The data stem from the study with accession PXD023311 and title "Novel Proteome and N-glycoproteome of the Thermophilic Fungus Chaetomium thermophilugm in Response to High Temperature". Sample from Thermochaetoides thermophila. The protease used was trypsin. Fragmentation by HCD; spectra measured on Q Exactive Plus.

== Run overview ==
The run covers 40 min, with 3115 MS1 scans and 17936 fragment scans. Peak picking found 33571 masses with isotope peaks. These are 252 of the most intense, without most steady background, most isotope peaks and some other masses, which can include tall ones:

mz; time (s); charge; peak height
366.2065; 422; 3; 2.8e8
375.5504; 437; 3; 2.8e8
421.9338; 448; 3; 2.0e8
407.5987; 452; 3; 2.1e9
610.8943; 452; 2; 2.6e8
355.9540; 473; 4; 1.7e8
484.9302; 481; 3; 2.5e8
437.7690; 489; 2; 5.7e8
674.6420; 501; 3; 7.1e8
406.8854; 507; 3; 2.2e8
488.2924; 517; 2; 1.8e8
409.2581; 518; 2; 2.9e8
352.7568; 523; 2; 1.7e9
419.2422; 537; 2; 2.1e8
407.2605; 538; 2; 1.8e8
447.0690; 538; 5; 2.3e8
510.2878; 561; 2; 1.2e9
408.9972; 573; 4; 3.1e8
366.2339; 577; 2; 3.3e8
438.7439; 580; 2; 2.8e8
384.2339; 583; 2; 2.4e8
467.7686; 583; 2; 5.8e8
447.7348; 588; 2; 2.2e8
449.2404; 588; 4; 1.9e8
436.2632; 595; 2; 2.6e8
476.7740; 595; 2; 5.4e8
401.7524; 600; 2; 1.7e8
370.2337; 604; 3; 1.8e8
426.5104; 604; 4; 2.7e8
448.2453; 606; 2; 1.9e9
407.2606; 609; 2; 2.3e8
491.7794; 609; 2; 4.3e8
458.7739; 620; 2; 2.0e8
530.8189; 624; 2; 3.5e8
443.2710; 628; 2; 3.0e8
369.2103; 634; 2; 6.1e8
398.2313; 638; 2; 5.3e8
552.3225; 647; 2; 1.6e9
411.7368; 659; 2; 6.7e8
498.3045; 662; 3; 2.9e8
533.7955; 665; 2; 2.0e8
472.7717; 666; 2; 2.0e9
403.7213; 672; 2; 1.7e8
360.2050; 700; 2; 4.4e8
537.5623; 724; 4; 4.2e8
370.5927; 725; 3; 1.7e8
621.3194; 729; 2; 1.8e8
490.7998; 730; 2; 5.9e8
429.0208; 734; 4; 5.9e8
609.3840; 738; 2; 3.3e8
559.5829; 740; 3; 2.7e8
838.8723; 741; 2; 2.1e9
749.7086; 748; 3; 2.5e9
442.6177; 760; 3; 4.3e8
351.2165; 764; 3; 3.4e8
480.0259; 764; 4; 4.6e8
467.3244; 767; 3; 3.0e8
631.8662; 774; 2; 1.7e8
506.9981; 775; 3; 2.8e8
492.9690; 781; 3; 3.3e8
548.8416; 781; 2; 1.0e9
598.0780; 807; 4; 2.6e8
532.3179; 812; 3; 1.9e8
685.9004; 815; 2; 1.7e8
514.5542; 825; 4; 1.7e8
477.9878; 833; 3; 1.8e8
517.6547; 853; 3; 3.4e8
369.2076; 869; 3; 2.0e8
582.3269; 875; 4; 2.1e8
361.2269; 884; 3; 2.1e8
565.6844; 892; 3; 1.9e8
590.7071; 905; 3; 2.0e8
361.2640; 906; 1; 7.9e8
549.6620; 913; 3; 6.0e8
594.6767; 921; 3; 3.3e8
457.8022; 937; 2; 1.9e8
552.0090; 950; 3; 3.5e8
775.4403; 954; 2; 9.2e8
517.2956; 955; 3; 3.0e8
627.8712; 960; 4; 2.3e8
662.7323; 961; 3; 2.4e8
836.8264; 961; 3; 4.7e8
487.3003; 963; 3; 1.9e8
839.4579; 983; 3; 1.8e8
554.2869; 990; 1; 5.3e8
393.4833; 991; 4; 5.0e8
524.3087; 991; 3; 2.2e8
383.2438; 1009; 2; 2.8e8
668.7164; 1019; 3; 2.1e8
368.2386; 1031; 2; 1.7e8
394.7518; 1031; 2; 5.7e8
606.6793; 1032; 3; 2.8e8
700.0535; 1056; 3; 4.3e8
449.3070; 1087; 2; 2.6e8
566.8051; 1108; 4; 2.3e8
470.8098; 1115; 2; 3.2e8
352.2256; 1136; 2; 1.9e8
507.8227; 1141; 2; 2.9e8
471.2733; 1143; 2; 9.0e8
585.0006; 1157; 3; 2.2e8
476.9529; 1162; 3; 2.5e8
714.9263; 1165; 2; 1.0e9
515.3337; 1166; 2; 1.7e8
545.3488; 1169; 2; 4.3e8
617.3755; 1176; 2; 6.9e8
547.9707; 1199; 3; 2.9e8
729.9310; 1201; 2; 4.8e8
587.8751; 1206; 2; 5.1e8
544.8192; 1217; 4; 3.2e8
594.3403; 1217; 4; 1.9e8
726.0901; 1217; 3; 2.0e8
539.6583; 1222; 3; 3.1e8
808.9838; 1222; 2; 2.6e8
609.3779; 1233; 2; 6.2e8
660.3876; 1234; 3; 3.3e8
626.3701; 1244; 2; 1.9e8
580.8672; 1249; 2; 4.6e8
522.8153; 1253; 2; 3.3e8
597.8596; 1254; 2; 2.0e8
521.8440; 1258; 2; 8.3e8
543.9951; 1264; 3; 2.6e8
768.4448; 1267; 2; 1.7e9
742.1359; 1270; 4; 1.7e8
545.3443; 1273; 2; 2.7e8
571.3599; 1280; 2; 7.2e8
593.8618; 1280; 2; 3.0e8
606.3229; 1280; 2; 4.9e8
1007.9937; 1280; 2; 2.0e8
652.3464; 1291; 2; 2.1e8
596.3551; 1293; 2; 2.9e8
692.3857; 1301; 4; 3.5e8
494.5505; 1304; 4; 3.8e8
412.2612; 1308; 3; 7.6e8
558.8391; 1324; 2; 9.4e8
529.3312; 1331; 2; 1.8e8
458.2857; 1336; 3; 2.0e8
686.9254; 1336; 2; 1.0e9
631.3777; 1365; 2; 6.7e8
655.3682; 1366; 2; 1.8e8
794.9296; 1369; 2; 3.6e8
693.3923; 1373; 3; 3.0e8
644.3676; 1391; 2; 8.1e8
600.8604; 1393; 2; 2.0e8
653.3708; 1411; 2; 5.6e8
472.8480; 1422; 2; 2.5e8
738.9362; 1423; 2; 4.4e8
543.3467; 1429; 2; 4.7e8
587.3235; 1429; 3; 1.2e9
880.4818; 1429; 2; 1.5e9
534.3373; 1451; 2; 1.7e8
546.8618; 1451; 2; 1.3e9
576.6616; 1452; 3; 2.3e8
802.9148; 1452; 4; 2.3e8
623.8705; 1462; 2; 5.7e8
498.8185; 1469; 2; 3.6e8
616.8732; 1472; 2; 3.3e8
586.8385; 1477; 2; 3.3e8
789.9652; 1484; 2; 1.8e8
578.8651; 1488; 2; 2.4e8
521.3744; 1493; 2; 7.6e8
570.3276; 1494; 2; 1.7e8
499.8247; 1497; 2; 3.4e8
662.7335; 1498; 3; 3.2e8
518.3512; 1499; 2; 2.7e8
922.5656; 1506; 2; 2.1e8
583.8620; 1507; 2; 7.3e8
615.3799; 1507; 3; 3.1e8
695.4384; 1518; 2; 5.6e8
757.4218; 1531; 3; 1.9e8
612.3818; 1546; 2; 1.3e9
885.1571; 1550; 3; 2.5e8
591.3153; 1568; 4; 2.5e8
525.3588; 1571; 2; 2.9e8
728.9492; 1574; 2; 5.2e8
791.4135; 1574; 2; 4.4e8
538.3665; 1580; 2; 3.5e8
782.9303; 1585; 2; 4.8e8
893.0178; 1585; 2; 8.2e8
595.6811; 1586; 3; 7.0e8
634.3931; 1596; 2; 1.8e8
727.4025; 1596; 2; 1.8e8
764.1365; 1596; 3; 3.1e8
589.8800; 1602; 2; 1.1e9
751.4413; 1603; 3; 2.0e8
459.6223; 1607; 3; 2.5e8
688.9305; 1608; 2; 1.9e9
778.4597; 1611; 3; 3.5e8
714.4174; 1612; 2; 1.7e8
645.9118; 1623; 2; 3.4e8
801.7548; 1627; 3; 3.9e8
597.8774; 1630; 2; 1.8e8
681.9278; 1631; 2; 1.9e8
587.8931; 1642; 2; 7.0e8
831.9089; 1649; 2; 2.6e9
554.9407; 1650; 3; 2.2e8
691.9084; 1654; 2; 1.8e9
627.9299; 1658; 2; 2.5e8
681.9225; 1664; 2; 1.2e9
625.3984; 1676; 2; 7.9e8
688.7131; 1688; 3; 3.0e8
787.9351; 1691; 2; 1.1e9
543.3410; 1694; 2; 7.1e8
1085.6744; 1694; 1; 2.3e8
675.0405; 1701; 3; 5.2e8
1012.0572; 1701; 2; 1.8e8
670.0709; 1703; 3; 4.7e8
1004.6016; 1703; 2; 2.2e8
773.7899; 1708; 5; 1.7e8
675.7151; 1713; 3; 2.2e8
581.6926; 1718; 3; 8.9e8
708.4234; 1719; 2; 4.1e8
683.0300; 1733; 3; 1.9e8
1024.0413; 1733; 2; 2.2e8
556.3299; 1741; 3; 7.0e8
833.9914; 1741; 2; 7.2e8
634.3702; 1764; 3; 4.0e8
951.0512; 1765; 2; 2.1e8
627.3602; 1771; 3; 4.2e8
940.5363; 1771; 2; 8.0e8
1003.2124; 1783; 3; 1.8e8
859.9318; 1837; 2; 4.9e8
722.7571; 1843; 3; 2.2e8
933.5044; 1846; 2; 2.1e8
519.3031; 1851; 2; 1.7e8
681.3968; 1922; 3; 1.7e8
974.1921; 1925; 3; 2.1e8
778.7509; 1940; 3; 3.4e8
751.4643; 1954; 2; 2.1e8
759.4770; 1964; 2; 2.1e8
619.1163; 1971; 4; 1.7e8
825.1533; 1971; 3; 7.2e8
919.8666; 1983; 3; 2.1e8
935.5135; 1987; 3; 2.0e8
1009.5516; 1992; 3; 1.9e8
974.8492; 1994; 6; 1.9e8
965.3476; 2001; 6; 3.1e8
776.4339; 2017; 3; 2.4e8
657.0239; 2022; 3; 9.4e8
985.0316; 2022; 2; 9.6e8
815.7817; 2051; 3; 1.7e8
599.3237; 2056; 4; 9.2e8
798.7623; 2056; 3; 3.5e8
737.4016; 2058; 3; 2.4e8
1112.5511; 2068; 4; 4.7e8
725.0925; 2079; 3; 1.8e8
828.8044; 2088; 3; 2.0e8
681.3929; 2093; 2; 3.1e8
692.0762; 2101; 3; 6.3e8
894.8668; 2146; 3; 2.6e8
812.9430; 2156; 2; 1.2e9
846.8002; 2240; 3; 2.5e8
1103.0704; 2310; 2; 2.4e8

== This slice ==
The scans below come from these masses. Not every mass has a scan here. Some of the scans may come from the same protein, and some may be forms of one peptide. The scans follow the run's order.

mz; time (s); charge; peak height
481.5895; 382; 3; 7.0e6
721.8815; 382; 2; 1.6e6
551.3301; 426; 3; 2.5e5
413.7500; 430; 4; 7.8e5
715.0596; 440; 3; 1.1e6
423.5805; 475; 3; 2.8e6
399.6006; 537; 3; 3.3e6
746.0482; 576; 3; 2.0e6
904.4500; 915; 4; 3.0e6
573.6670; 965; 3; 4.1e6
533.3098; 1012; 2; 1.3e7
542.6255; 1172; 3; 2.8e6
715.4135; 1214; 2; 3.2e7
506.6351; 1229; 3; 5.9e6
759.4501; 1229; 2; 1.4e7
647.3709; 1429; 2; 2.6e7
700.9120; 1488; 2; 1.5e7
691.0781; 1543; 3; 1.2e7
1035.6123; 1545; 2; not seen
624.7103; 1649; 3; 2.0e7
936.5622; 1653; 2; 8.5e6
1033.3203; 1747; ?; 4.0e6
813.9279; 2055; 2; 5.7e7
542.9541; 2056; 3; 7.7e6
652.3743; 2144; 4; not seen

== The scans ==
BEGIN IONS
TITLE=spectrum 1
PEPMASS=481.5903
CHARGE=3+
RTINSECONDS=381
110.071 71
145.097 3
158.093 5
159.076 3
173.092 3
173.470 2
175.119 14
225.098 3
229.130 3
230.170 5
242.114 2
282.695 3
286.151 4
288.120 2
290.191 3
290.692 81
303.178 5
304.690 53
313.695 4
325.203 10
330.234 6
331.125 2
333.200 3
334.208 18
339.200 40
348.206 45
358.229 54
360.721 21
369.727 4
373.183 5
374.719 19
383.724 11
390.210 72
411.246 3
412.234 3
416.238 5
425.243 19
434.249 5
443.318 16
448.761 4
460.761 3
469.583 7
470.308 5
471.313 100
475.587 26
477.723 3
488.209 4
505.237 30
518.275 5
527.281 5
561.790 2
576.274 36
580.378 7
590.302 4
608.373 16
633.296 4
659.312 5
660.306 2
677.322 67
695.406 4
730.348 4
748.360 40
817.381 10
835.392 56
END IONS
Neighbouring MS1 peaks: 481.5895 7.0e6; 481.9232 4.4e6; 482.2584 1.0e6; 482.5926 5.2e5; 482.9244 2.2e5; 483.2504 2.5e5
Top candidate: [TMT6plex]-QLHSATADSGAR
Assignment confidence: very high
Annotation: 110.071 [immonium H], 145.097 [AT-CO internal], 158.093 [y1-NH3], 159.076 [SA internal], 173.092 [AT internal], 175.119 [y1], 225.098 [HS internal], 229.130 [y2-NH3], 230.170 [cleaved tag], 286.151 [y3-NH3], 288.120 [TAD internal], 303.178 [y3], 304.690 [b3 2+], 330.234 [a1], 331.125 [ADSG internal], 339.200 [b4-H2O 2+], 348.206 [b4 2+], 358.229 [b1], 373.183 [y4-NH3], 374.719 [b5-H2O 2+], 383.724 [b5 2+], 390.210 [y4], 425.243 [b6-H2O 2+], 434.249 [b6 2+], 443.318 [a2], 460.761 [b7-H2O 2+], 471.313 [b2], 475.587 [prec-H2O 3+], 477.723 [y10-H2O 2+], 488.209 [y5-NH3], 505.237 [y5], 518.275 [b8-H2O 2+], 527.281 [b8 2+], 561.790 [b9-H2O 2+], 576.274 [y6], 580.378 [a3], 590.302 [b10-H2O 2+], 608.373 [b3], 659.312 [y7-H2O], 677.322 [y7], 695.406 [b4], 730.348 [y8-H2O], 748.360 [y8], 817.381 [y9-H2O], 835.392 [y9]

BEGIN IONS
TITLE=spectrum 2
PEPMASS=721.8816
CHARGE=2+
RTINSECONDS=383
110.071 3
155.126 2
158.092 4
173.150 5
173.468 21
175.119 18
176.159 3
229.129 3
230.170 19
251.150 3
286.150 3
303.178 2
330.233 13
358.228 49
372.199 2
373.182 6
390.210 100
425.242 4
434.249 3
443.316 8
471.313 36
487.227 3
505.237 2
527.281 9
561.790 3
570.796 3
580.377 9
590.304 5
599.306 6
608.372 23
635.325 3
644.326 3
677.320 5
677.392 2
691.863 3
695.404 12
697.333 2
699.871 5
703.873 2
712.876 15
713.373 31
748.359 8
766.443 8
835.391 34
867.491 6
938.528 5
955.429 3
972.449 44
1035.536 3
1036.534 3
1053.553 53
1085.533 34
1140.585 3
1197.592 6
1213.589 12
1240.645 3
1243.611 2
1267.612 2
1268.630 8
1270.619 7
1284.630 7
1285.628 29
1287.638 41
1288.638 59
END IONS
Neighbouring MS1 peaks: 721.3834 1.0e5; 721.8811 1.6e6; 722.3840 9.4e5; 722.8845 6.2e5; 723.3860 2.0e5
The same neutral mass as scan 1, at another charge and at about the same time. Recurring here: scan 1's b8 2+, y1, y3, y4, y5, y7, y8 and y9.
Top candidate: [TMT6plex]-QLHSATADSGAR
Assignment confidence: very high
Annotation: 110.071 [immonium H], 158.092 [y1-NH3], 175.119 [y1], 229.129 [y2-NH3], 230.170 [cleaved tag], 251.150 [LH internal], 286.150 [y3-NH3], 303.178 [y3], 330.233 [a1], 358.228 [b1], 372.199 [y4-H2O], 373.182 [y4-NH3], 390.210 [y4], 425.242 [b6-H2O 2+], 434.249 [b6 2+], 443.316 [a2], 471.313 [b2], 487.227 [y5-H2O], 505.237 [y5], 527.281 [b8 2+], 561.790 [b9-H2O 2+], 570.796 [b9 2+], 580.377 [a3], 590.304 [b10-H2O 2+], 599.306 [b10 2+], 608.372 [b3], 677.320 [y7], 677.392 [b4-H2O], 695.404 [b4], 712.876 [prec-H2O 2+], 713.373 [prec-NH3 2+], 748.359 [y8], 766.443 [b5], 835.391 [y9], 867.491 [b6], 938.528 [b7], 955.429 [y10-NH3], 972.449 [y10], 1035.536 [b8-H2O], 1036.534 [b8-NH3], 1053.553 [b8], 1085.533 [y11], 1140.585 [b9]

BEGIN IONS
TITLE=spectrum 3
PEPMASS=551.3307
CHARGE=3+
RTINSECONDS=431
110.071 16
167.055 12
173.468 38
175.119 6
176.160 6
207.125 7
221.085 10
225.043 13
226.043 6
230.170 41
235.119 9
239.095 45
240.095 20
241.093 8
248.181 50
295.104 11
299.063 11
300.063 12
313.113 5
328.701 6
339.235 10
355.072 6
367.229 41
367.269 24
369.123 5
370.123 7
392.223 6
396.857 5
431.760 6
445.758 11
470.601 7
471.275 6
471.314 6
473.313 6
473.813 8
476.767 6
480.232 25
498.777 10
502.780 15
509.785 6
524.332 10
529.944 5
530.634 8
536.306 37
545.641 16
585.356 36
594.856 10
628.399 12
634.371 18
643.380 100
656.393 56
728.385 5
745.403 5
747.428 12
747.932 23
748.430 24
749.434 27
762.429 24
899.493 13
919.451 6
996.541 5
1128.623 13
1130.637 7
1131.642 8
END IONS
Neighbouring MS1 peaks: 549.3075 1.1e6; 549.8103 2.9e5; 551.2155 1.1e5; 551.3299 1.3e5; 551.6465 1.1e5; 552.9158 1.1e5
Top candidate: [TMT6plex]-HPGGEPDK[TMT6plex]K[TMT6plex]
Assignment confidence: moderate
Annotation: 110.071 [immonium H], 230.170 [cleaved tag], 339.235 [a1], 367.229 [b1], 367.269 [y2 2+], 473.313 [y4 2+], 594.856 [y7 2+], 634.371 [y8-H2O 2+], 643.380 [y8 2+], 919.451 [b7]

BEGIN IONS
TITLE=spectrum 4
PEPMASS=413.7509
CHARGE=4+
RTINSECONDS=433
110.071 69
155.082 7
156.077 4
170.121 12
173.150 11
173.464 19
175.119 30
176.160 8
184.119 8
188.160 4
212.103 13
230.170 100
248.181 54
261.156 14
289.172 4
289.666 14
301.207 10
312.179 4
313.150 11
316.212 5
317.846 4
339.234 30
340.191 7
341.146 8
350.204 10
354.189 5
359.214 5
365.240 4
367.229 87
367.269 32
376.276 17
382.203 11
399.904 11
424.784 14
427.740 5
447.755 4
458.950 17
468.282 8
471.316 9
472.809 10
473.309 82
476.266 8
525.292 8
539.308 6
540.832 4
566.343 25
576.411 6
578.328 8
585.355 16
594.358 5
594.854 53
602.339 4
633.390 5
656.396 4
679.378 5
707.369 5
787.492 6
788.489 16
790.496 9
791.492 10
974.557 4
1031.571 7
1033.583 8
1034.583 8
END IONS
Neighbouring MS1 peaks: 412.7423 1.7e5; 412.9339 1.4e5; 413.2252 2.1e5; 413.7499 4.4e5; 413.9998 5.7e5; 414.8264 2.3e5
Top candidate: [TMT6plex]-HPGGEPDK[TMT6plex]K[TMT6plex]
Assignment confidence: high
Annotation: 110.071 [immonium H], 155.082 [PG internal], 184.119 [b1 2+], 212.103 [PGG internal], 230.170 [cleaved tag], 261.156 [b3 2+], 289.666 [b4 2+], 339.234 [a1], 341.146 [PGGE internal], 354.189 [b5 2+], 367.229 [b1], 367.269 [y2 2+], 376.276 [y1], 424.784 [y3 2+], 473.309 [y4 2+], 566.343 [y6 2+], 578.328 [b4], 594.854 [y7 2+], 679.378 [a5], 707.369 [b5]

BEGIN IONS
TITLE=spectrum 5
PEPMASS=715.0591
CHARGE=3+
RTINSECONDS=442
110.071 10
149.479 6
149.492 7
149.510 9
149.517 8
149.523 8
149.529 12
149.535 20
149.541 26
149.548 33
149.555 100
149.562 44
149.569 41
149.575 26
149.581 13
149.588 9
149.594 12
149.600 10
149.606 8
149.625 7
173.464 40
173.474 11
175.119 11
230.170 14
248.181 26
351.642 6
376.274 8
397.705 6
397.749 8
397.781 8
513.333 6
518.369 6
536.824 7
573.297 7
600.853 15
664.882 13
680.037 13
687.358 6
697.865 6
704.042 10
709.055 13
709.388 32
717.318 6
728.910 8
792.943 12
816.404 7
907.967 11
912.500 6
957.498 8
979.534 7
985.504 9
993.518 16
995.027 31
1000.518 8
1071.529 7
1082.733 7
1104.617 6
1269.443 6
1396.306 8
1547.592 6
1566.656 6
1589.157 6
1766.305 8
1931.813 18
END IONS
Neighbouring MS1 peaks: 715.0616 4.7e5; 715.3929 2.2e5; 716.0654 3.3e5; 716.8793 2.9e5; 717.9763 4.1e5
Top candidate: [TMT6plex]-VK[TMT6plex]EQEQQQQQQQR
Assignment confidence: very high
Annotation: 175.119 [y1], 230.170 [cleaved tag], 536.824 [b5 2+], 600.853 [b6 2+], 664.882 [b7 2+], 687.358 [y5], 709.055 [prec-H2O 3+], 709.388 [prec-NH3 3+], 728.910 [b8 2+], 792.943 [b9 2+], 907.967 [y12 2+], 1071.529 [y8]

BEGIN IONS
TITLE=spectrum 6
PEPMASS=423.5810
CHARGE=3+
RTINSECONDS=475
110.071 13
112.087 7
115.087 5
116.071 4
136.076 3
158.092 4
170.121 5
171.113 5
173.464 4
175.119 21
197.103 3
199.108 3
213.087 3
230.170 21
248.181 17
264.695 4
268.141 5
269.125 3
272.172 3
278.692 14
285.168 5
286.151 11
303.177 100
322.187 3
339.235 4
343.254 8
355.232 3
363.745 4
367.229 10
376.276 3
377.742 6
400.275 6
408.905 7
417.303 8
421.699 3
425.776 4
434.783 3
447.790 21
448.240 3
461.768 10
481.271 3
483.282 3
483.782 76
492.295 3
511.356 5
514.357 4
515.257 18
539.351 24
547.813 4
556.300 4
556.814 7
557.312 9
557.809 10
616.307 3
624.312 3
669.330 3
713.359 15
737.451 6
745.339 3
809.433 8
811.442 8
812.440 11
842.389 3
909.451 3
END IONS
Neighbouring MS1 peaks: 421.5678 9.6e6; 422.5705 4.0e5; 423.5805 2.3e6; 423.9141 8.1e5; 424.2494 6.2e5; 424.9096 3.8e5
Top candidate: [TMT6plex]-IGRPTPDQR
Assignment confidence: very high
Annotation: 112.087 [immonium R-NH3], 158.092 [y1-NH3], 171.113 [PT-CO internal], 175.119 [y1], 199.108 [PT internal], 213.087 [PD internal], 230.170 [cleaved tag], 278.692 [b3 2+], 285.168 [y2-H2O], 286.151 [y2-NH3], 303.177 [y2], 343.254 [b1], 377.742 [b5 2+], 400.275 [b2], 483.782 [b7 2+], 515.257 [y4], 539.351 [b3-NH3], 547.813 [b8 2+], 616.307 [y5], 713.359 [y6], 737.451 [b5-NH3], 909.451 [y8-NH3]

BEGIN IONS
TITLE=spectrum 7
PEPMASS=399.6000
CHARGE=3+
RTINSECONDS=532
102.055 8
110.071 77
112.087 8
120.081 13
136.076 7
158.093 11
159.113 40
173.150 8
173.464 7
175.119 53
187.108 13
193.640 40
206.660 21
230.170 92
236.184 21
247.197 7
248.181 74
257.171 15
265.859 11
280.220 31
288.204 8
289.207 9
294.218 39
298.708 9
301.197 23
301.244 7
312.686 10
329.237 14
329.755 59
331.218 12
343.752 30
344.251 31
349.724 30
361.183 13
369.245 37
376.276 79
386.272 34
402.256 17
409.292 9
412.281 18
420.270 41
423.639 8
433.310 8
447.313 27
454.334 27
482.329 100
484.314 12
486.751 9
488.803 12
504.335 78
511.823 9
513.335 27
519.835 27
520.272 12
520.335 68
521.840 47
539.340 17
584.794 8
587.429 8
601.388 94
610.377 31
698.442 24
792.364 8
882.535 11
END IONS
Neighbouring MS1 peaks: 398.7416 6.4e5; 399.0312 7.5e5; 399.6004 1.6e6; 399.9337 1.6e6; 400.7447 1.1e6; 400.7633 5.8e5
Top candidate: [TMT6plex]-RIPPGAK[TMT6plex]
Assignment confidence: very high
Annotation: 112.087 [immonium R-NH3], 193.640 [b1 2+], 230.170 [cleaved tag], 298.708 [b3 2+], 301.197 [y4 2+], 349.724 [y5 2+], 376.276 [y1], 386.272 [b1], 402.256 [b6-H2O 2+], 447.313 [y2], 482.329 [b2-NH3], 504.335 [y3], 601.388 [y4], 698.442 [y5]

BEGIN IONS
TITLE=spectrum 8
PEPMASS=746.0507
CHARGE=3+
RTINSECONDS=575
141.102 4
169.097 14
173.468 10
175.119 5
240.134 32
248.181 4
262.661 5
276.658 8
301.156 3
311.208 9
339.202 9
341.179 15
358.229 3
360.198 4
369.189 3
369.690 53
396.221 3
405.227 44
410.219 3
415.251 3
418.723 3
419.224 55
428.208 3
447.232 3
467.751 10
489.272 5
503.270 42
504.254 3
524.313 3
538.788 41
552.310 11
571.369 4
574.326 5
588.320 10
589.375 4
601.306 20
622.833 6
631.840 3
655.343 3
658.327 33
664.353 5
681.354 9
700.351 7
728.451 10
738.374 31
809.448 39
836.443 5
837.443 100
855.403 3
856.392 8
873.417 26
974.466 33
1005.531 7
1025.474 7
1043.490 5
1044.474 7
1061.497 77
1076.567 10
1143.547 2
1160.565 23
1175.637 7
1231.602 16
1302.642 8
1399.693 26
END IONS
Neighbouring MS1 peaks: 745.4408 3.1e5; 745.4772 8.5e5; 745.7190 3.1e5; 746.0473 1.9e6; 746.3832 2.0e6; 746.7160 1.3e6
Top candidate: [TMT6plex]-QGHEGVPAAVSTQSGPGSGAGR
Assignment confidence: high
Annotation: 141.102 [PA-CO internal], 169.097 [PA internal], 175.119 [y1], 240.134 [PAA internal], 276.658 [b3 2+], 301.156 [y7 2+], 339.202 [VPAA internal], 341.179 [b4 2+], 358.229 [b1], 360.198 [y4], 369.690 [b5 2+], 410.219 [b6-H2O 2+], 415.251 [b2], 419.224 [b6 2+], 428.208 [y10-H2O 2+], 447.232 [y5], 467.751 [b7 2+], 503.270 [b8 2+], 504.254 [y6], 524.313 [a3], 538.788 [b9 2+], 552.310 [b3], 588.320 [b10 2+], 601.306 [y7], 622.833 [b11-H2O 2+], 631.840 [b11 2+], 658.327 [y8], 681.354 [b4], 700.351 [y16 2+], 738.374 [b5], 809.448 [a6], 837.443 [b6], 855.403 [y10-H2O], 856.392 [y10-NH3], 873.417 [y10], 974.466 [y11], 1005.531 [b8], 1043.490 [y12-H2O], 1044.474 [y12-NH3], 1061.497 [y12], 1076.567 [b9], 1143.547 [y13-NH3], 1160.565 [y13], 1175.637 [b10], 1231.602 [y14], 1302.642 [y15], 1399.693 [y16]

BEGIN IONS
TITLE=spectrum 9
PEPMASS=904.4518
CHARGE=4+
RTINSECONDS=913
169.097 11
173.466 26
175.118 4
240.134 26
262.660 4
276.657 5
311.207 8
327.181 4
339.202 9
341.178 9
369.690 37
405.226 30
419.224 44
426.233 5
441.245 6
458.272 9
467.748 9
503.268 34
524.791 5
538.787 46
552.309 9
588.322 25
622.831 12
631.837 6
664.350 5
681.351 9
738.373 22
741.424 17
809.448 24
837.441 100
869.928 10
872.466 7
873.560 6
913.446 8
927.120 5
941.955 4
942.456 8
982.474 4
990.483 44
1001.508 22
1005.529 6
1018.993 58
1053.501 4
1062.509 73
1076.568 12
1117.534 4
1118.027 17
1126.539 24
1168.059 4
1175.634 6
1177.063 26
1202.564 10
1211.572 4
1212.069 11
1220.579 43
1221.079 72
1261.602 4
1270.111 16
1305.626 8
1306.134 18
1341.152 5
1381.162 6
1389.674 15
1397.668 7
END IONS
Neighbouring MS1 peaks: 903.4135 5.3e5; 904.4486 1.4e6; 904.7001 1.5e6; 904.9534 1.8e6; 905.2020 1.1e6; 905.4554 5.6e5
Against scan 8, this peptide measures about 1378.65 Da heavier. Recurring here: scan 8's b8, b8 2+, b9, b9 2+, b10, b10 2+, b11 2+ and y1. Shifted by that mass, divided by the ion's charge: that scan's y7 2+ to 990.483 (y20 2+ here), y16 2+ to 1389.674 (y29 2+ here).
Top candidate: [TMT6plex]-QGHEGVPAAVSTQSGPGSGAGRPSPDEMPSVPVSR
Assignment confidence: high
Annotation: 169.097 [PA internal], 175.118 [y1], 240.134 [PAA internal], 276.657 [b3 2+], 339.202 [VPAA internal], 341.178 [b4 2+], 369.690 [b5 2+], 419.224 [b6 2+], 426.233 [PAAVS internal], 441.245 [y4-NH3], 458.272 [y4], 467.748 [b7 2+], 503.268 [b8 2+], 538.787 [b9 2+], 552.309 [b3], 588.322 [b10 2+], 622.831 [b11-H2O 2+], 631.837 [b11 2+], 681.351 [b4], 738.373 [b5], 741.424 [y7], 809.448 [a6], 837.441 [b6], 869.928 [y17 2+], 872.466 [y8], 913.446 [y18 2+], 941.955 [y19 2+], 942.456 [y19 2+ 13C], 990.483 [y20 2+], 1001.508 [y9], 1005.529 [b8], 1018.993 [y21 2+], 1053.501 [y22-H2O 2+], 1062.509 [y22 2+], 1076.568 [b9], 1117.534 [y23-H2O 2+], 1118.027 [y23-NH3 2+], 1126.539 [y23 2+], 1168.059 [y24-H2O 2+], 1175.634 [b10], 1177.063 [y24 2+], 1211.572 [y25-H2O 2+], 1212.069 [y25-NH3 2+], 1220.579 [y25 2+], 1221.079 [y25 2+ 13C], 1261.602 [y26-NH3 2+], 1270.111 [y26 2+], 1305.626 [y27 2+], 1306.134 [y27 2+ 13C], 1341.152 [y28 2+], 1381.162 [y29-NH3 2+], 1389.674 [y29 2+], 1397.668 [y13]

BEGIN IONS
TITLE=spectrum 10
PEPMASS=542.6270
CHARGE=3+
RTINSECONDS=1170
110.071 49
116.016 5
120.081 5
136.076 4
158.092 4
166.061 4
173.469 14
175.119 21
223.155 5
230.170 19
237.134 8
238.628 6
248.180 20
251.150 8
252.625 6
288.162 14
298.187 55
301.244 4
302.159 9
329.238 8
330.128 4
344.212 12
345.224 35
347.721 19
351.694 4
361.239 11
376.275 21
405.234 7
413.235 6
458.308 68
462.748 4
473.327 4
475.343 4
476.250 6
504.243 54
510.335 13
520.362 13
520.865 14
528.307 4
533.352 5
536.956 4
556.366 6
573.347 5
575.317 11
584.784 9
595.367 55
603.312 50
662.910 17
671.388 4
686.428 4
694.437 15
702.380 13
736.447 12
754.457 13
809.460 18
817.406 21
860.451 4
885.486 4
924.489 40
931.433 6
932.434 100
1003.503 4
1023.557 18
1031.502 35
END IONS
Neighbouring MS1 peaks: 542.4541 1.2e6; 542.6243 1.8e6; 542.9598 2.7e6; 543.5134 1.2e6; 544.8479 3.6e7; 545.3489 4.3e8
Top candidate: [TMT6plex]-NC[Carbamidomethyl]VVDDVHLGIR
Assignment confidence: very high
Annotation: 110.071 [immonium H], 158.092 [y1-NH3], 175.119 [y1], 223.155 [HL-CO internal], 230.170 [cleaved tag], 237.134 [VH internal], 251.150 [HL internal], 298.187 [y5 2+], 330.128 [VDD internal], 344.212 [b1], 345.224 [y3], 347.721 [y6 2+], 405.234 [y7 2+], 458.308 [y4], 462.748 [y8 2+], 476.250 [a2], 504.243 [b2], 575.317 [a3], 584.784 [b8 2+], 595.367 [y5], 603.312 [b3], 694.437 [y6], 702.380 [b4], 809.460 [y7], 817.406 [b5], 924.489 [y8], 932.434 [b6], 1003.503 [a7], 1023.557 [y9], 1031.502 [b7]

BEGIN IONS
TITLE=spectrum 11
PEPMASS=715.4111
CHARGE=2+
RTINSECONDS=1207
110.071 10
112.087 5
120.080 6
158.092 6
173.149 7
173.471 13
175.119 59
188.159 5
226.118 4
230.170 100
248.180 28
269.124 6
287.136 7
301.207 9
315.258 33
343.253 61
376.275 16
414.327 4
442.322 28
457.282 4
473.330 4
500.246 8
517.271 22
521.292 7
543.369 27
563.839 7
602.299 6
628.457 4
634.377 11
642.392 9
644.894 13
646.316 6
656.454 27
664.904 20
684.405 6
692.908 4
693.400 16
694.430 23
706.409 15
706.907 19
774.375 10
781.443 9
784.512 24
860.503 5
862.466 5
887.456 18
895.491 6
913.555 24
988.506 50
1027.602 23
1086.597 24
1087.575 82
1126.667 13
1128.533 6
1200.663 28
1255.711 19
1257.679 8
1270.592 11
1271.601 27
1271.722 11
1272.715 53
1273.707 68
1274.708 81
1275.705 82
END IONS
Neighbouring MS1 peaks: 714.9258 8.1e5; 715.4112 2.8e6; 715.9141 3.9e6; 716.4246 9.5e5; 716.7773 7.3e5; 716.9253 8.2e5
Top candidate: [TMT6plex]-LVTIQENVER
Assignment confidence: very high
Annotation: 112.087 [immonium R-NH3], 158.092 [y1-NH3], 175.119 [y1], 230.170 [cleaved tag], 287.136 [y2-NH3], 315.258 [a1], 343.253 [b1], 414.327 [a2], 442.322 [b2], 500.246 [y4-NH3], 517.271 [y4], 543.369 [b3], 628.457 [a4], 646.316 [y5], 656.454 [b4], 706.409 [prec-H2O 2+], 706.907 [prec-NH3 2+], 774.375 [y6], 784.512 [b5], 887.456 [y7], 913.555 [b6], 988.506 [y8], 1027.602 [b7], 1087.575 [y9], 1126.667 [b8], 1255.711 [b9]

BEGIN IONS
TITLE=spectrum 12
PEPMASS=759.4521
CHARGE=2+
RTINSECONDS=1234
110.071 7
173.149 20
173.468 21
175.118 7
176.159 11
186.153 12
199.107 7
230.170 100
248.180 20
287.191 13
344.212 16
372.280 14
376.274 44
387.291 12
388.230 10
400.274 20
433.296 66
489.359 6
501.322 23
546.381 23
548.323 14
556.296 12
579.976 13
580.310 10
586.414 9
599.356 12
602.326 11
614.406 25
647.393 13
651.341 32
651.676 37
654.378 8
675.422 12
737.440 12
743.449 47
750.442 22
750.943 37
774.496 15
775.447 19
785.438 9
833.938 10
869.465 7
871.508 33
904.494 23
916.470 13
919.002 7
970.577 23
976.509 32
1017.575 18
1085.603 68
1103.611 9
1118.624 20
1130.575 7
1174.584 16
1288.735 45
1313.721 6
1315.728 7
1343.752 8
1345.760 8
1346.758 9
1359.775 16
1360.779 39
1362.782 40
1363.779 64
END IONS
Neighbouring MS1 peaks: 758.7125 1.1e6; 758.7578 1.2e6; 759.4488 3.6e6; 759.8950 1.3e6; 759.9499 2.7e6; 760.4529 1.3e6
Top candidate: [TMT6plex]-GLTLEQVD[Carbamidomethyl]K[TMT6plex]
Assignment confidence: high
Annotation: 230.170 [cleaved tag], 287.191 [b1], 372.280 [a2], 376.274 [y1], 388.230 [y4 2+], 400.274 [b2], 501.322 [b3], 548.323 [y2], 586.414 [a4], 614.406 [b4], 647.393 [y3], 743.449 [b5], 750.442 [prec-H2O 2+], 750.943 [prec-NH3 2+], 775.447 [y4], 871.508 [b6], 904.494 [y5], 970.577 [b7], 1017.575 [y6], 1118.624 [y7]

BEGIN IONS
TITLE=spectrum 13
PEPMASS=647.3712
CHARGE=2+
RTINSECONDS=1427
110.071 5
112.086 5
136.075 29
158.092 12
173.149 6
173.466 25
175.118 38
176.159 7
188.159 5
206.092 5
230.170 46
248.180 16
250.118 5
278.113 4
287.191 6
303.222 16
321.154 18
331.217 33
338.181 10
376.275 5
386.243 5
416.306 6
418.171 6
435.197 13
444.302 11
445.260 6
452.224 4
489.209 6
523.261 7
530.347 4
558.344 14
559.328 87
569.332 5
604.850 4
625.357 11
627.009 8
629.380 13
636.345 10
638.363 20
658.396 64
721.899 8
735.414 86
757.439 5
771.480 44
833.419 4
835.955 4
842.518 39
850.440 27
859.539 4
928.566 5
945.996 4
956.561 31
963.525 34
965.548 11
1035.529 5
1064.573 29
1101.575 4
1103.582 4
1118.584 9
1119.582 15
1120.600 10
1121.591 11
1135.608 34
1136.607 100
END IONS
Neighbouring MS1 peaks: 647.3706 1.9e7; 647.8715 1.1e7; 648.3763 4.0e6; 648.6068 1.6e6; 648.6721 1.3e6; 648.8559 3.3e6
Top candidate: [TMT6plex]-TIDVLANYR
Assignment confidence: very high
Annotation: 112.086 [immonium R-NH3], 136.075 [immonium Y], 158.092 [y1-NH3], 175.118 [y1], 230.170 [cleaved tag], 250.118 [NY-CO internal], 278.113 [NY internal], 303.222 [a1], 321.154 [y2-NH3], 331.217 [b1], 338.181 [y2], 416.306 [a2], 435.197 [y3-NH3], 444.302 [b2], 452.224 [y3], 523.261 [y4], 559.328 [b3], 636.345 [y5], 638.363 [prec-H2O 2+], 658.396 [b4], 735.414 [y6], 771.480 [b5], 833.419 [y7-NH3], 842.518 [b6], 850.440 [y7], 928.566 [a7], 956.561 [b7], 963.525 [y8]

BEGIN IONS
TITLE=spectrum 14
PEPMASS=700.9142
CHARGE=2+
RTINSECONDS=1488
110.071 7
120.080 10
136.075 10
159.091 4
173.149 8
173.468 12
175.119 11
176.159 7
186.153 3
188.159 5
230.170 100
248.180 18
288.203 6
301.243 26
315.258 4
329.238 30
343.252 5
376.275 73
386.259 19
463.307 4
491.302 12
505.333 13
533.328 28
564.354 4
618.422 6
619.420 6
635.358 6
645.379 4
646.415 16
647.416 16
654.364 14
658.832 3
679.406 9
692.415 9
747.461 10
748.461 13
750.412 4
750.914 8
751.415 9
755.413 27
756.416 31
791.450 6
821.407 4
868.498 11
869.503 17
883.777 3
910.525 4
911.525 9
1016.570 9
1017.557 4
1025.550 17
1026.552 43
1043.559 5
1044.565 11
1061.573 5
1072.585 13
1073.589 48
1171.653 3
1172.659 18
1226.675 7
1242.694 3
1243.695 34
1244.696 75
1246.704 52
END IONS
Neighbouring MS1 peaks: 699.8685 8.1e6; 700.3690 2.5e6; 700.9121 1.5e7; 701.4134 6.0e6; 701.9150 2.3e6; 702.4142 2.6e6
Top candidate: [TMT6plex]-VGFITYDK[TMT6plex]
Assignment confidence: very high
Annotation: 120.080 [immonium F], 136.075 [immonium Y], 230.170 [cleaved tag], 301.243 [a1], 329.238 [b1], 376.275 [y1], 386.259 [b2], 491.302 [y2], 505.333 [a3], 533.328 [b3], 646.415 [b4], 654.364 [y3], 747.461 [b5], 755.413 [y4], 868.498 [y5], 910.525 [b6], 1025.550 [b7], 1072.585 [y7]

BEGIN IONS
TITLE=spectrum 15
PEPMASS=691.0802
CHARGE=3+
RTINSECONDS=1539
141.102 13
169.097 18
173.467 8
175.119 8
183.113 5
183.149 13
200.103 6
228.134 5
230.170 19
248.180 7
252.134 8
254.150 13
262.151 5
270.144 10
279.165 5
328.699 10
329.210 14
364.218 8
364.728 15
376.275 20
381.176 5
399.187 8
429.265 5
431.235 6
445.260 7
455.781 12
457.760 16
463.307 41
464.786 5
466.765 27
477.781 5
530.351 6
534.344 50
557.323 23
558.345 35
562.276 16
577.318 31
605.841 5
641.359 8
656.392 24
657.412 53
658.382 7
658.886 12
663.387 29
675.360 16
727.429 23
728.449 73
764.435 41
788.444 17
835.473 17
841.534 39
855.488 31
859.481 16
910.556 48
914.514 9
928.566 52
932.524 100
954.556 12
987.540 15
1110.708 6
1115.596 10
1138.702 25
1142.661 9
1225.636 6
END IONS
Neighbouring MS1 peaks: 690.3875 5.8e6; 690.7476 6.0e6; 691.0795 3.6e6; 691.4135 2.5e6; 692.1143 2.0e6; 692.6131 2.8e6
Top candidate: [TMT6plex]-TNIVALSPIPATEASK[TMT6plex] at M+1
Assignment confidence: very high
Annotation: 141.102 [PA-CO internal], 169.097 [PA internal], 228.134 [NI internal], 230.170 [cleaved tag], 252.134 [PAT-H2O internal], 270.144 [PAT internal], 376.275 [y1], 399.187 [PATE internal], 445.260 [b2], 457.760 [y7-H2O 2+], 463.307 [y2], 466.765 [y7 2+], 530.351 [a3], 534.344 [y3], 558.345 [b3], 657.412 [b4], 663.387 [y4], 728.449 [b5], 764.435 [y5], 835.473 [y6], 841.534 [b6], 910.556 [b7-H2O], 914.514 [y7-H2O], 928.566 [b7], 932.524 [y7], 1110.708 [a9], 1138.702 [b9], 1142.661 [y9]

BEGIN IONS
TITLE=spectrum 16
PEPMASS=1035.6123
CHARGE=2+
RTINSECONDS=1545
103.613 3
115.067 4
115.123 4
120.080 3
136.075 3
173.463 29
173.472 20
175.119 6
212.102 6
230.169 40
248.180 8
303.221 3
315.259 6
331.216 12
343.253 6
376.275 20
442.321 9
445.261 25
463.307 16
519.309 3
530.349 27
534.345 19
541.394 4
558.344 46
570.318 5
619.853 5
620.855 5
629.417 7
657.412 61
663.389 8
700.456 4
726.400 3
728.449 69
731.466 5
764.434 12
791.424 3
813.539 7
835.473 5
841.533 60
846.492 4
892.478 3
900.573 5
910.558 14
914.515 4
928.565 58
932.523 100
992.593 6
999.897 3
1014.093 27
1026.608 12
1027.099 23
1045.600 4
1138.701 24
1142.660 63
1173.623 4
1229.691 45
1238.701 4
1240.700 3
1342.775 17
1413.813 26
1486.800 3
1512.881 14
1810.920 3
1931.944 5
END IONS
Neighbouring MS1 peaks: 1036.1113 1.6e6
Top candidate: [TMT6plex]-TNIVALSPIPATEASK[TMT6plex]
Assignment confidence: very high
Annotation: 230.169 [cleaved tag], 303.221 [a1], 331.216 [b1], 376.275 [y1], 445.261 [b2], 463.307 [y2], 530.349 [a3], 534.345 [y3], 558.344 [b3], 629.417 [a4], 657.412 [b4], 663.389 [y4], 700.456 [a5], 728.449 [b5], 764.434 [y5], 813.539 [a6], 835.473 [y6], 841.533 [b6], 900.573 [a7], 910.558 [b7-H2O], 914.515 [y7-H2O], 928.565 [b7], 932.523 [y7], 1026.608 [prec-H2O 2+], 1027.099 [prec-NH3 2+], 1045.600 [y8], 1138.701 [b9], 1142.660 [y9], 1229.691 [y10], 1342.775 [y11], 1413.813 [y12], 1512.881 [y13]

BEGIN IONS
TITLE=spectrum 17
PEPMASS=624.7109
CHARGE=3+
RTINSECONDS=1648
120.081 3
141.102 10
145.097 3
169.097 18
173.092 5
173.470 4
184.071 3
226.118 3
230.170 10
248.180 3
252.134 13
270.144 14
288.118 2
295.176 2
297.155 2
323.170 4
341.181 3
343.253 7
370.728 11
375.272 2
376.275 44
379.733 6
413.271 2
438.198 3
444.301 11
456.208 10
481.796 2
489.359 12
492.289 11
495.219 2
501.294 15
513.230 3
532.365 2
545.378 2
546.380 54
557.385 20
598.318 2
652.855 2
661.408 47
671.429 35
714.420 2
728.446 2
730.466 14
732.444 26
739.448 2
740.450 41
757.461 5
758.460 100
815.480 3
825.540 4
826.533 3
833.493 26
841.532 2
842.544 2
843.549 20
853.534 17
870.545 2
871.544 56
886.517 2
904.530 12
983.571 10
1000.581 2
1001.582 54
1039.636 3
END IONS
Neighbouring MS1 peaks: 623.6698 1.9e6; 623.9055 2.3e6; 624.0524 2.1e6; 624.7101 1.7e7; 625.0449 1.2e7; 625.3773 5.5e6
Top candidate: [TMT6plex]-LTLNSIPATADGLK[TMT6plex]
Assignment confidence: very high
Annotation: 141.102 [PA-CO internal], 145.097 [AT-CO internal], 169.097 [PA internal], 173.092 [AT internal], 230.170 [cleaved tag], 252.134 [PAT-H2O internal], 270.144 [PAT internal], 288.118 [TAD internal], 341.181 [PATA internal], 343.253 [b1], 376.275 [y1], 444.301 [b2], 456.208 [PATAD internal], 489.359 [y2], 492.289 [y8-H2O 2+], 501.294 [y8 2+], 513.230 [PATADG internal], 546.380 [y3], 557.385 [b3], 661.408 [y4], 671.429 [b4], 730.466 [a5], 732.444 [y5], 740.450 [b5-H2O], 758.460 [b5], 815.480 [y6-H2O], 833.493 [y6], 843.549 [a6], 853.534 [b6-H2O], 871.544 [b6], 886.517 [y7-H2O], 904.530 [y7], 983.571 [y8-H2O], 1001.582 [y8], 1039.636 [b8]

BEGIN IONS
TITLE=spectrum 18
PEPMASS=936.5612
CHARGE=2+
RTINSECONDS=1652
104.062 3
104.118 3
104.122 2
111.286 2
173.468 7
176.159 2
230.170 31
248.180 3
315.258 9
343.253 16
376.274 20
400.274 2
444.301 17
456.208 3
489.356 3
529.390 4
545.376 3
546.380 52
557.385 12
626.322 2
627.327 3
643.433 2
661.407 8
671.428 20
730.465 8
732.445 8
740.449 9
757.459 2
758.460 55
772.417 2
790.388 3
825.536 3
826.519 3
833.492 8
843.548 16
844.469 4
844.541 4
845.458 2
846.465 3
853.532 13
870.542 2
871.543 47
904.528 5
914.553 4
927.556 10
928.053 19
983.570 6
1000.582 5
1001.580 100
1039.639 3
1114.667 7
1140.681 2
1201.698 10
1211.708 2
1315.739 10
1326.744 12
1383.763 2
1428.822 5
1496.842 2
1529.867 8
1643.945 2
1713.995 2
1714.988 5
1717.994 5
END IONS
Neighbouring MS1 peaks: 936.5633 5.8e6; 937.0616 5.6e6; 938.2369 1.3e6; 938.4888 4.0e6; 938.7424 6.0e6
Same neutral mass as scan 17, in a different charge state and at about the same time. Recurring here: that scan's y1, y2, y3, y4, y5, y6, y7 and y8.
Top candidate: [TMT6plex]-LTLNSIPATADGLK[TMT6plex]
Assignment confidence: very high
Annotation: 230.170 [cleaved tag], 315.258 [a1], 343.253 [b1], 376.274 [y1], 444.301 [b2], 456.208 [PATAD internal], 489.356 [y2], 529.390 [a3], 546.380 [y3], 557.385 [b3], 643.433 [a4], 661.407 [y4], 671.428 [b4], 730.465 [a5], 732.445 [y5], 740.449 [b5-H2O], 758.460 [b5], 833.492 [y6], 843.548 [a6], 853.532 [b6-H2O], 871.543 [b6], 904.528 [y7], 927.556 [prec-H2O 2+], 928.053 [prec-NH3 2+], 983.570 [y8-H2O], 1001.580 [y8], 1039.639 [b8], 1114.667 [y9], 1140.681 [b9], 1201.698 [y10], 1211.708 [b10], 1315.739 [y11], 1326.744 [b11], 1383.763 [b12], 1428.822 [y12], 1496.842 [b13], 1529.867 [y13]

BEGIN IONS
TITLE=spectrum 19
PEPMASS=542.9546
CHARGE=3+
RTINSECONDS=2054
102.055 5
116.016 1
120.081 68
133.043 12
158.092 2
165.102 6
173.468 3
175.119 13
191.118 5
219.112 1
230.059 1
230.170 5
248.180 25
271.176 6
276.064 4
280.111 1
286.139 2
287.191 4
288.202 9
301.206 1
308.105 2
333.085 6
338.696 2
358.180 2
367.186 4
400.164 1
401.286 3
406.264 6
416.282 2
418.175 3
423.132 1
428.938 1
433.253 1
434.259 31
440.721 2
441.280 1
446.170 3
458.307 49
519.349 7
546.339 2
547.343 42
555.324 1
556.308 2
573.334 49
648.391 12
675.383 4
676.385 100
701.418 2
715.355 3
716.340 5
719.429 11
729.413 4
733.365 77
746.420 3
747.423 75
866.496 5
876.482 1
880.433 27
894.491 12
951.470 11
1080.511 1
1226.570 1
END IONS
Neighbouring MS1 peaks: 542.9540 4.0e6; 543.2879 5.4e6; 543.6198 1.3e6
Top candidate: [TMT6plex]-GFLEAFC[Carbamidomethyl]DGILR
Assignment confidence: very high
Annotation: 102.055 [immonium E], 120.081 [immonium F], 133.043 [immonium C(cam)], 158.092 [y1-NH3], 175.119 [y1], 191.118 [AF-CO internal], 219.112 [AF internal], 230.170 [cleaved tag], 271.176 [y2-NH3], 276.064 [C[Carbamidomethyl]D internal], 280.111 [FC[Carbamidomethyl]-CO internal], 286.139 [DGI internal], 287.191 [b1], 288.202 [y2], 308.105 [FC[Carbamidomethyl] internal], 333.085 [C[Carbamidomethyl]DG internal], 358.180 [y6-H2O 2+], 367.186 [y6 2+], 401.286 [y3], 406.264 [a2], 423.132 [FC[Carbamidomethyl]D internal], 434.259 [b2], 440.721 [y7 2+], 441.280 [y4-NH3], 446.170 [C[Carbamidomethyl]DGI internal], 458.307 [y4], 519.349 [a3], 547.343 [b3], 555.324 [y5-H2O], 556.308 [y5-NH3], 573.334 [y5], 648.391 [a4], 676.385 [b4], 715.355 [y6-H2O], 716.340 [y6-NH3], 719.429 [a5], 729.413 [b5-H2O], 733.365 [y6], 747.423 [b5], 866.496 [a6], 876.482 [b6-H2O], 880.433 [y7], 894.491 [b6], 951.470 [y8], 1080.511 [y9], 1226.570 [b9]

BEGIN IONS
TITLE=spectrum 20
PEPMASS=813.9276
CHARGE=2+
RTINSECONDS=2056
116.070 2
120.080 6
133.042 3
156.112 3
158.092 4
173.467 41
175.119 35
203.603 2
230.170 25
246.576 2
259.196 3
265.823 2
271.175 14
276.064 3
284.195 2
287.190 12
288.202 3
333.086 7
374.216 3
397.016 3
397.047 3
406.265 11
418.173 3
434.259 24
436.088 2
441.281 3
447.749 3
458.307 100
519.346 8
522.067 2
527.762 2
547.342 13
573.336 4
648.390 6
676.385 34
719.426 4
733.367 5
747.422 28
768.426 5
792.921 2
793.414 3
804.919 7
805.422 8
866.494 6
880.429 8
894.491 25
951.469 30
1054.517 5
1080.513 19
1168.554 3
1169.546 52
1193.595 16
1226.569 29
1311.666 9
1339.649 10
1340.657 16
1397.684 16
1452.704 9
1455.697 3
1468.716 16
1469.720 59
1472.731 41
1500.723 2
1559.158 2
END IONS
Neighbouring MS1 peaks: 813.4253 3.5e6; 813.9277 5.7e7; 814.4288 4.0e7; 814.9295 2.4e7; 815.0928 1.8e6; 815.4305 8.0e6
The same neutral mass as scan 19, in a different charge state and at about the same time. Recurring here: scan 19's y1, y2, y4, y5, y6, y7, y8 and y9.
Top candidate: [TMT6plex]-GFLEAFC[Carbamidomethyl]DGILR
Assignment confidence: very high
Annotation: 120.080 [immonium F], 133.042 [immonium C(cam)], 158.092 [y1-NH3], 175.119 [y1], 230.170 [cleaved tag], 259.196 [a1], 271.175 [y2-NH3], 276.064 [C[Carbamidomethyl]D internal], 284.195 [GIL internal], 287.190 [b1], 288.202 [y2], 333.086 [C[Carbamidomethyl]DG internal], 406.265 [a2], 434.259 [b2], 441.281 [y4-NH3], 458.307 [y4], 519.346 [a3], 547.342 [b3], 573.336 [y5], 648.390 [a4], 676.385 [b4], 719.426 [a5], 733.367 [y6], 747.422 [b5], 804.919 [prec-H2O 2+], 805.422 [prec-H2O 2+ 13C], 866.494 [a6], 880.429 [y7], 894.491 [b6], 951.469 [y8], 1054.517 [b7], 1080.513 [y9], 1169.546 [b8], 1193.595 [y10], 1226.569 [b9], 1339.649 [b10], 1340.657 [y11]

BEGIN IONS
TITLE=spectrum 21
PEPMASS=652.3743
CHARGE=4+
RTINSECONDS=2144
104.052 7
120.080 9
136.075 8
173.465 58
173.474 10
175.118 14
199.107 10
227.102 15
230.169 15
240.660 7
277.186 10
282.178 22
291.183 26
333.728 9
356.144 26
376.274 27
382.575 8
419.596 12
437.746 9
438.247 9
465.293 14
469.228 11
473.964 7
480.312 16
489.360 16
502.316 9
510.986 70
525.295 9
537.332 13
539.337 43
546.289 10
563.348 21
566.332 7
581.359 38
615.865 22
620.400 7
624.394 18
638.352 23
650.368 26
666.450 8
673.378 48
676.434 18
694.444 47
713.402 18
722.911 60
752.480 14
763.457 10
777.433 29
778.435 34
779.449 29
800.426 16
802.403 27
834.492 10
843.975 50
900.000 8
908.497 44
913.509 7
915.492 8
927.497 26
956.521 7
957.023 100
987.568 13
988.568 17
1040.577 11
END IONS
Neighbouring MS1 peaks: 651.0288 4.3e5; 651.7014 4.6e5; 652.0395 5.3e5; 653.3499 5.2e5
Top candidate: [TMT6plex]-IHTLPEEIVDVIK[TMT6plex]DELER
Assignment confidence: very high
Annotation: 175.118 [y1], 199.107 [PE-CO internal], 227.102 [PE internal], 230.169 [cleaved tag], 240.660 [b2 2+], 282.178 [b3-H2O 2+], 291.183 [b3 2+], 356.144 [PEE internal], 469.228 [LPEE internal], 480.312 [b2], 525.295 [b7 2+], 546.289 [y4], 563.348 [b3-H2O], 566.332 [y7 2+], 581.359 [b3], 615.865 [y8 2+], 638.352 [y14 3+], 666.450 [a4], 673.378 [y9 2+], 676.434 [b4-H2O], 694.444 [b4], 722.911 [y10 2+], 779.449 [y11 2+], 843.975 [y12 2+], 908.497 [y13 2+], 957.023 [y14 2+]
Another precursor seems to contribute: [TMT6plex]-LPDSAVDLIDEAAAAVR [z=3] - 713.402 [b5], 802.403 [y8], 915.492 [y9], 927.497 [b7], 1040.577 [b8]

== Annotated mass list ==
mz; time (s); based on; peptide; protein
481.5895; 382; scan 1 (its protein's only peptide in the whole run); [TMT6plex]-QLHSATADSGAR; TLC domain-containing protein (G0S6X9) (rests on one peptide)
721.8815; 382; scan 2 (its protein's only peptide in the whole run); [TMT6plex]-QLHSATADSGAR; TLC domain-containing protein (G0S6X9) (rests on one peptide)
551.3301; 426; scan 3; [TMT6plex]-HPGGEPDK[TMT6plex]K[TMT6plex] (uncertain); Putative ER to golgi transport protein (G0S2F3), if the peptide is right
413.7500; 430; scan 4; [TMT6plex]-HPGGEPDK[TMT6plex]K[TMT6plex]; Putative ER to golgi transport protein (G0S2F3)
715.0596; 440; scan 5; [TMT6plex]-VK[TMT6plex]EQEQQQQQQQR; Sacsin/Nov domain-containing protein (G0SGU0)
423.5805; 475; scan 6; [TMT6plex]-IGRPTPDQR; Sacsin/Nov domain-containing protein (G0SGU0)
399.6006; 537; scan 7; [TMT6plex]-RIPPGAK[TMT6plex]; Putative ER to golgi transport protein (G0S2F3)
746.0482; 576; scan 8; [TMT6plex]-QGHEGVPAAVSTQSGPGSGAGR; Putative ER to golgi transport protein (G0S2F3)
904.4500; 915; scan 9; [TMT6plex]-QGHEGVPAAVSTQSGPGSGAGRPSPDEMPSVPVSR; Putative ER to golgi transport protein (G0S2F3)
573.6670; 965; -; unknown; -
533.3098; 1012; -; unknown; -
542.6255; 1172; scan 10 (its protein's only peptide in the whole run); [TMT6plex]-NC[Carbamidomethyl]VVDDVHLGIR; Putative specific RNA polymerase II transcription factor (G0S6K3) (rests on one peptide)
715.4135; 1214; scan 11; [TMT6plex]-LVTIQENVER; NUP170
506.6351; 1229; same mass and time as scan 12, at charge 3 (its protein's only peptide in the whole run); [TMT6plex]-GLTLEQVD[Carbamidomethyl]K[TMT6plex]; Putative transporter protein (G0S312) (rests on one peptide)
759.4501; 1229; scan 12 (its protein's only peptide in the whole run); [TMT6plex]-GLTLEQVD[Carbamidomethyl]K[TMT6plex]; Putative transporter protein (G0S312) (rests on one peptide)
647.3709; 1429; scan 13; [TMT6plex]-TIDVLANYR; Putative ER to golgi transport protein (G0S2F3)
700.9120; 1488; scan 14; [TMT6plex]-VGFITYDK[TMT6plex]; Putative ER to golgi transport protein (G0S2F3)
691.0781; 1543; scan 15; [TMT6plex]-TNIVALSPIPATEASK[TMT6plex] at M+1; NUP170
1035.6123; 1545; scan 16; [TMT6plex]-TNIVALSPIPATEASK[TMT6plex]; NUP170
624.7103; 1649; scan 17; [TMT6plex]-LTLNSIPATADGLK[TMT6plex]; Putative ER to golgi transport protein (G0S2F3)
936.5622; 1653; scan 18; [TMT6plex]-LTLNSIPATADGLK[TMT6plex]; Putative ER to golgi transport protein (G0S2F3)
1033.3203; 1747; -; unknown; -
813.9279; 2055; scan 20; [TMT6plex]-GFLEAFC[Carbamidomethyl]DGILR; Putative ER to golgi transport protein (G0S2F3)
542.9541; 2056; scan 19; [TMT6plex]-GFLEAFC[Carbamidomethyl]DGILR; Putative ER to golgi transport protein (G0S2F3)
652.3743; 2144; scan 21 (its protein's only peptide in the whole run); [TMT6plex]-IHTLPEEIVDVIK[TMT6plex]DELER; Uncharacterized protein (G0RZ67) (rests on one peptide)

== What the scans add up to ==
- Scans 4, 7, 8, 9, 13, 14, 17, 18, 19 and 20: 8 peptides of Putative ER to golgi transport protein (CTHT_0017030, G0S2F3, Chaetomium thermophilum). These scans cover residues 147-181, 223-236, 363-374, 396-410, 516-524 and 733-741 of its 992 residues. Scan 3 may belong here too.
- Scans 5 and 6: 2 peptides of Sacsin/Nov domain-containing protein (CTHT_0067550, G0SGU0, Chaetomium thermophilum). These scans cover residues 1262-1270 and 1443-1455 of its 1805 residues.
- Scans 11, 15 and 16: 2 peptides of Nucleoporin NUP170 (NUP170, G0S7B6, Chaetomium thermophilum). These scans cover residues 376-391 and 710-719 of its 1416 residues.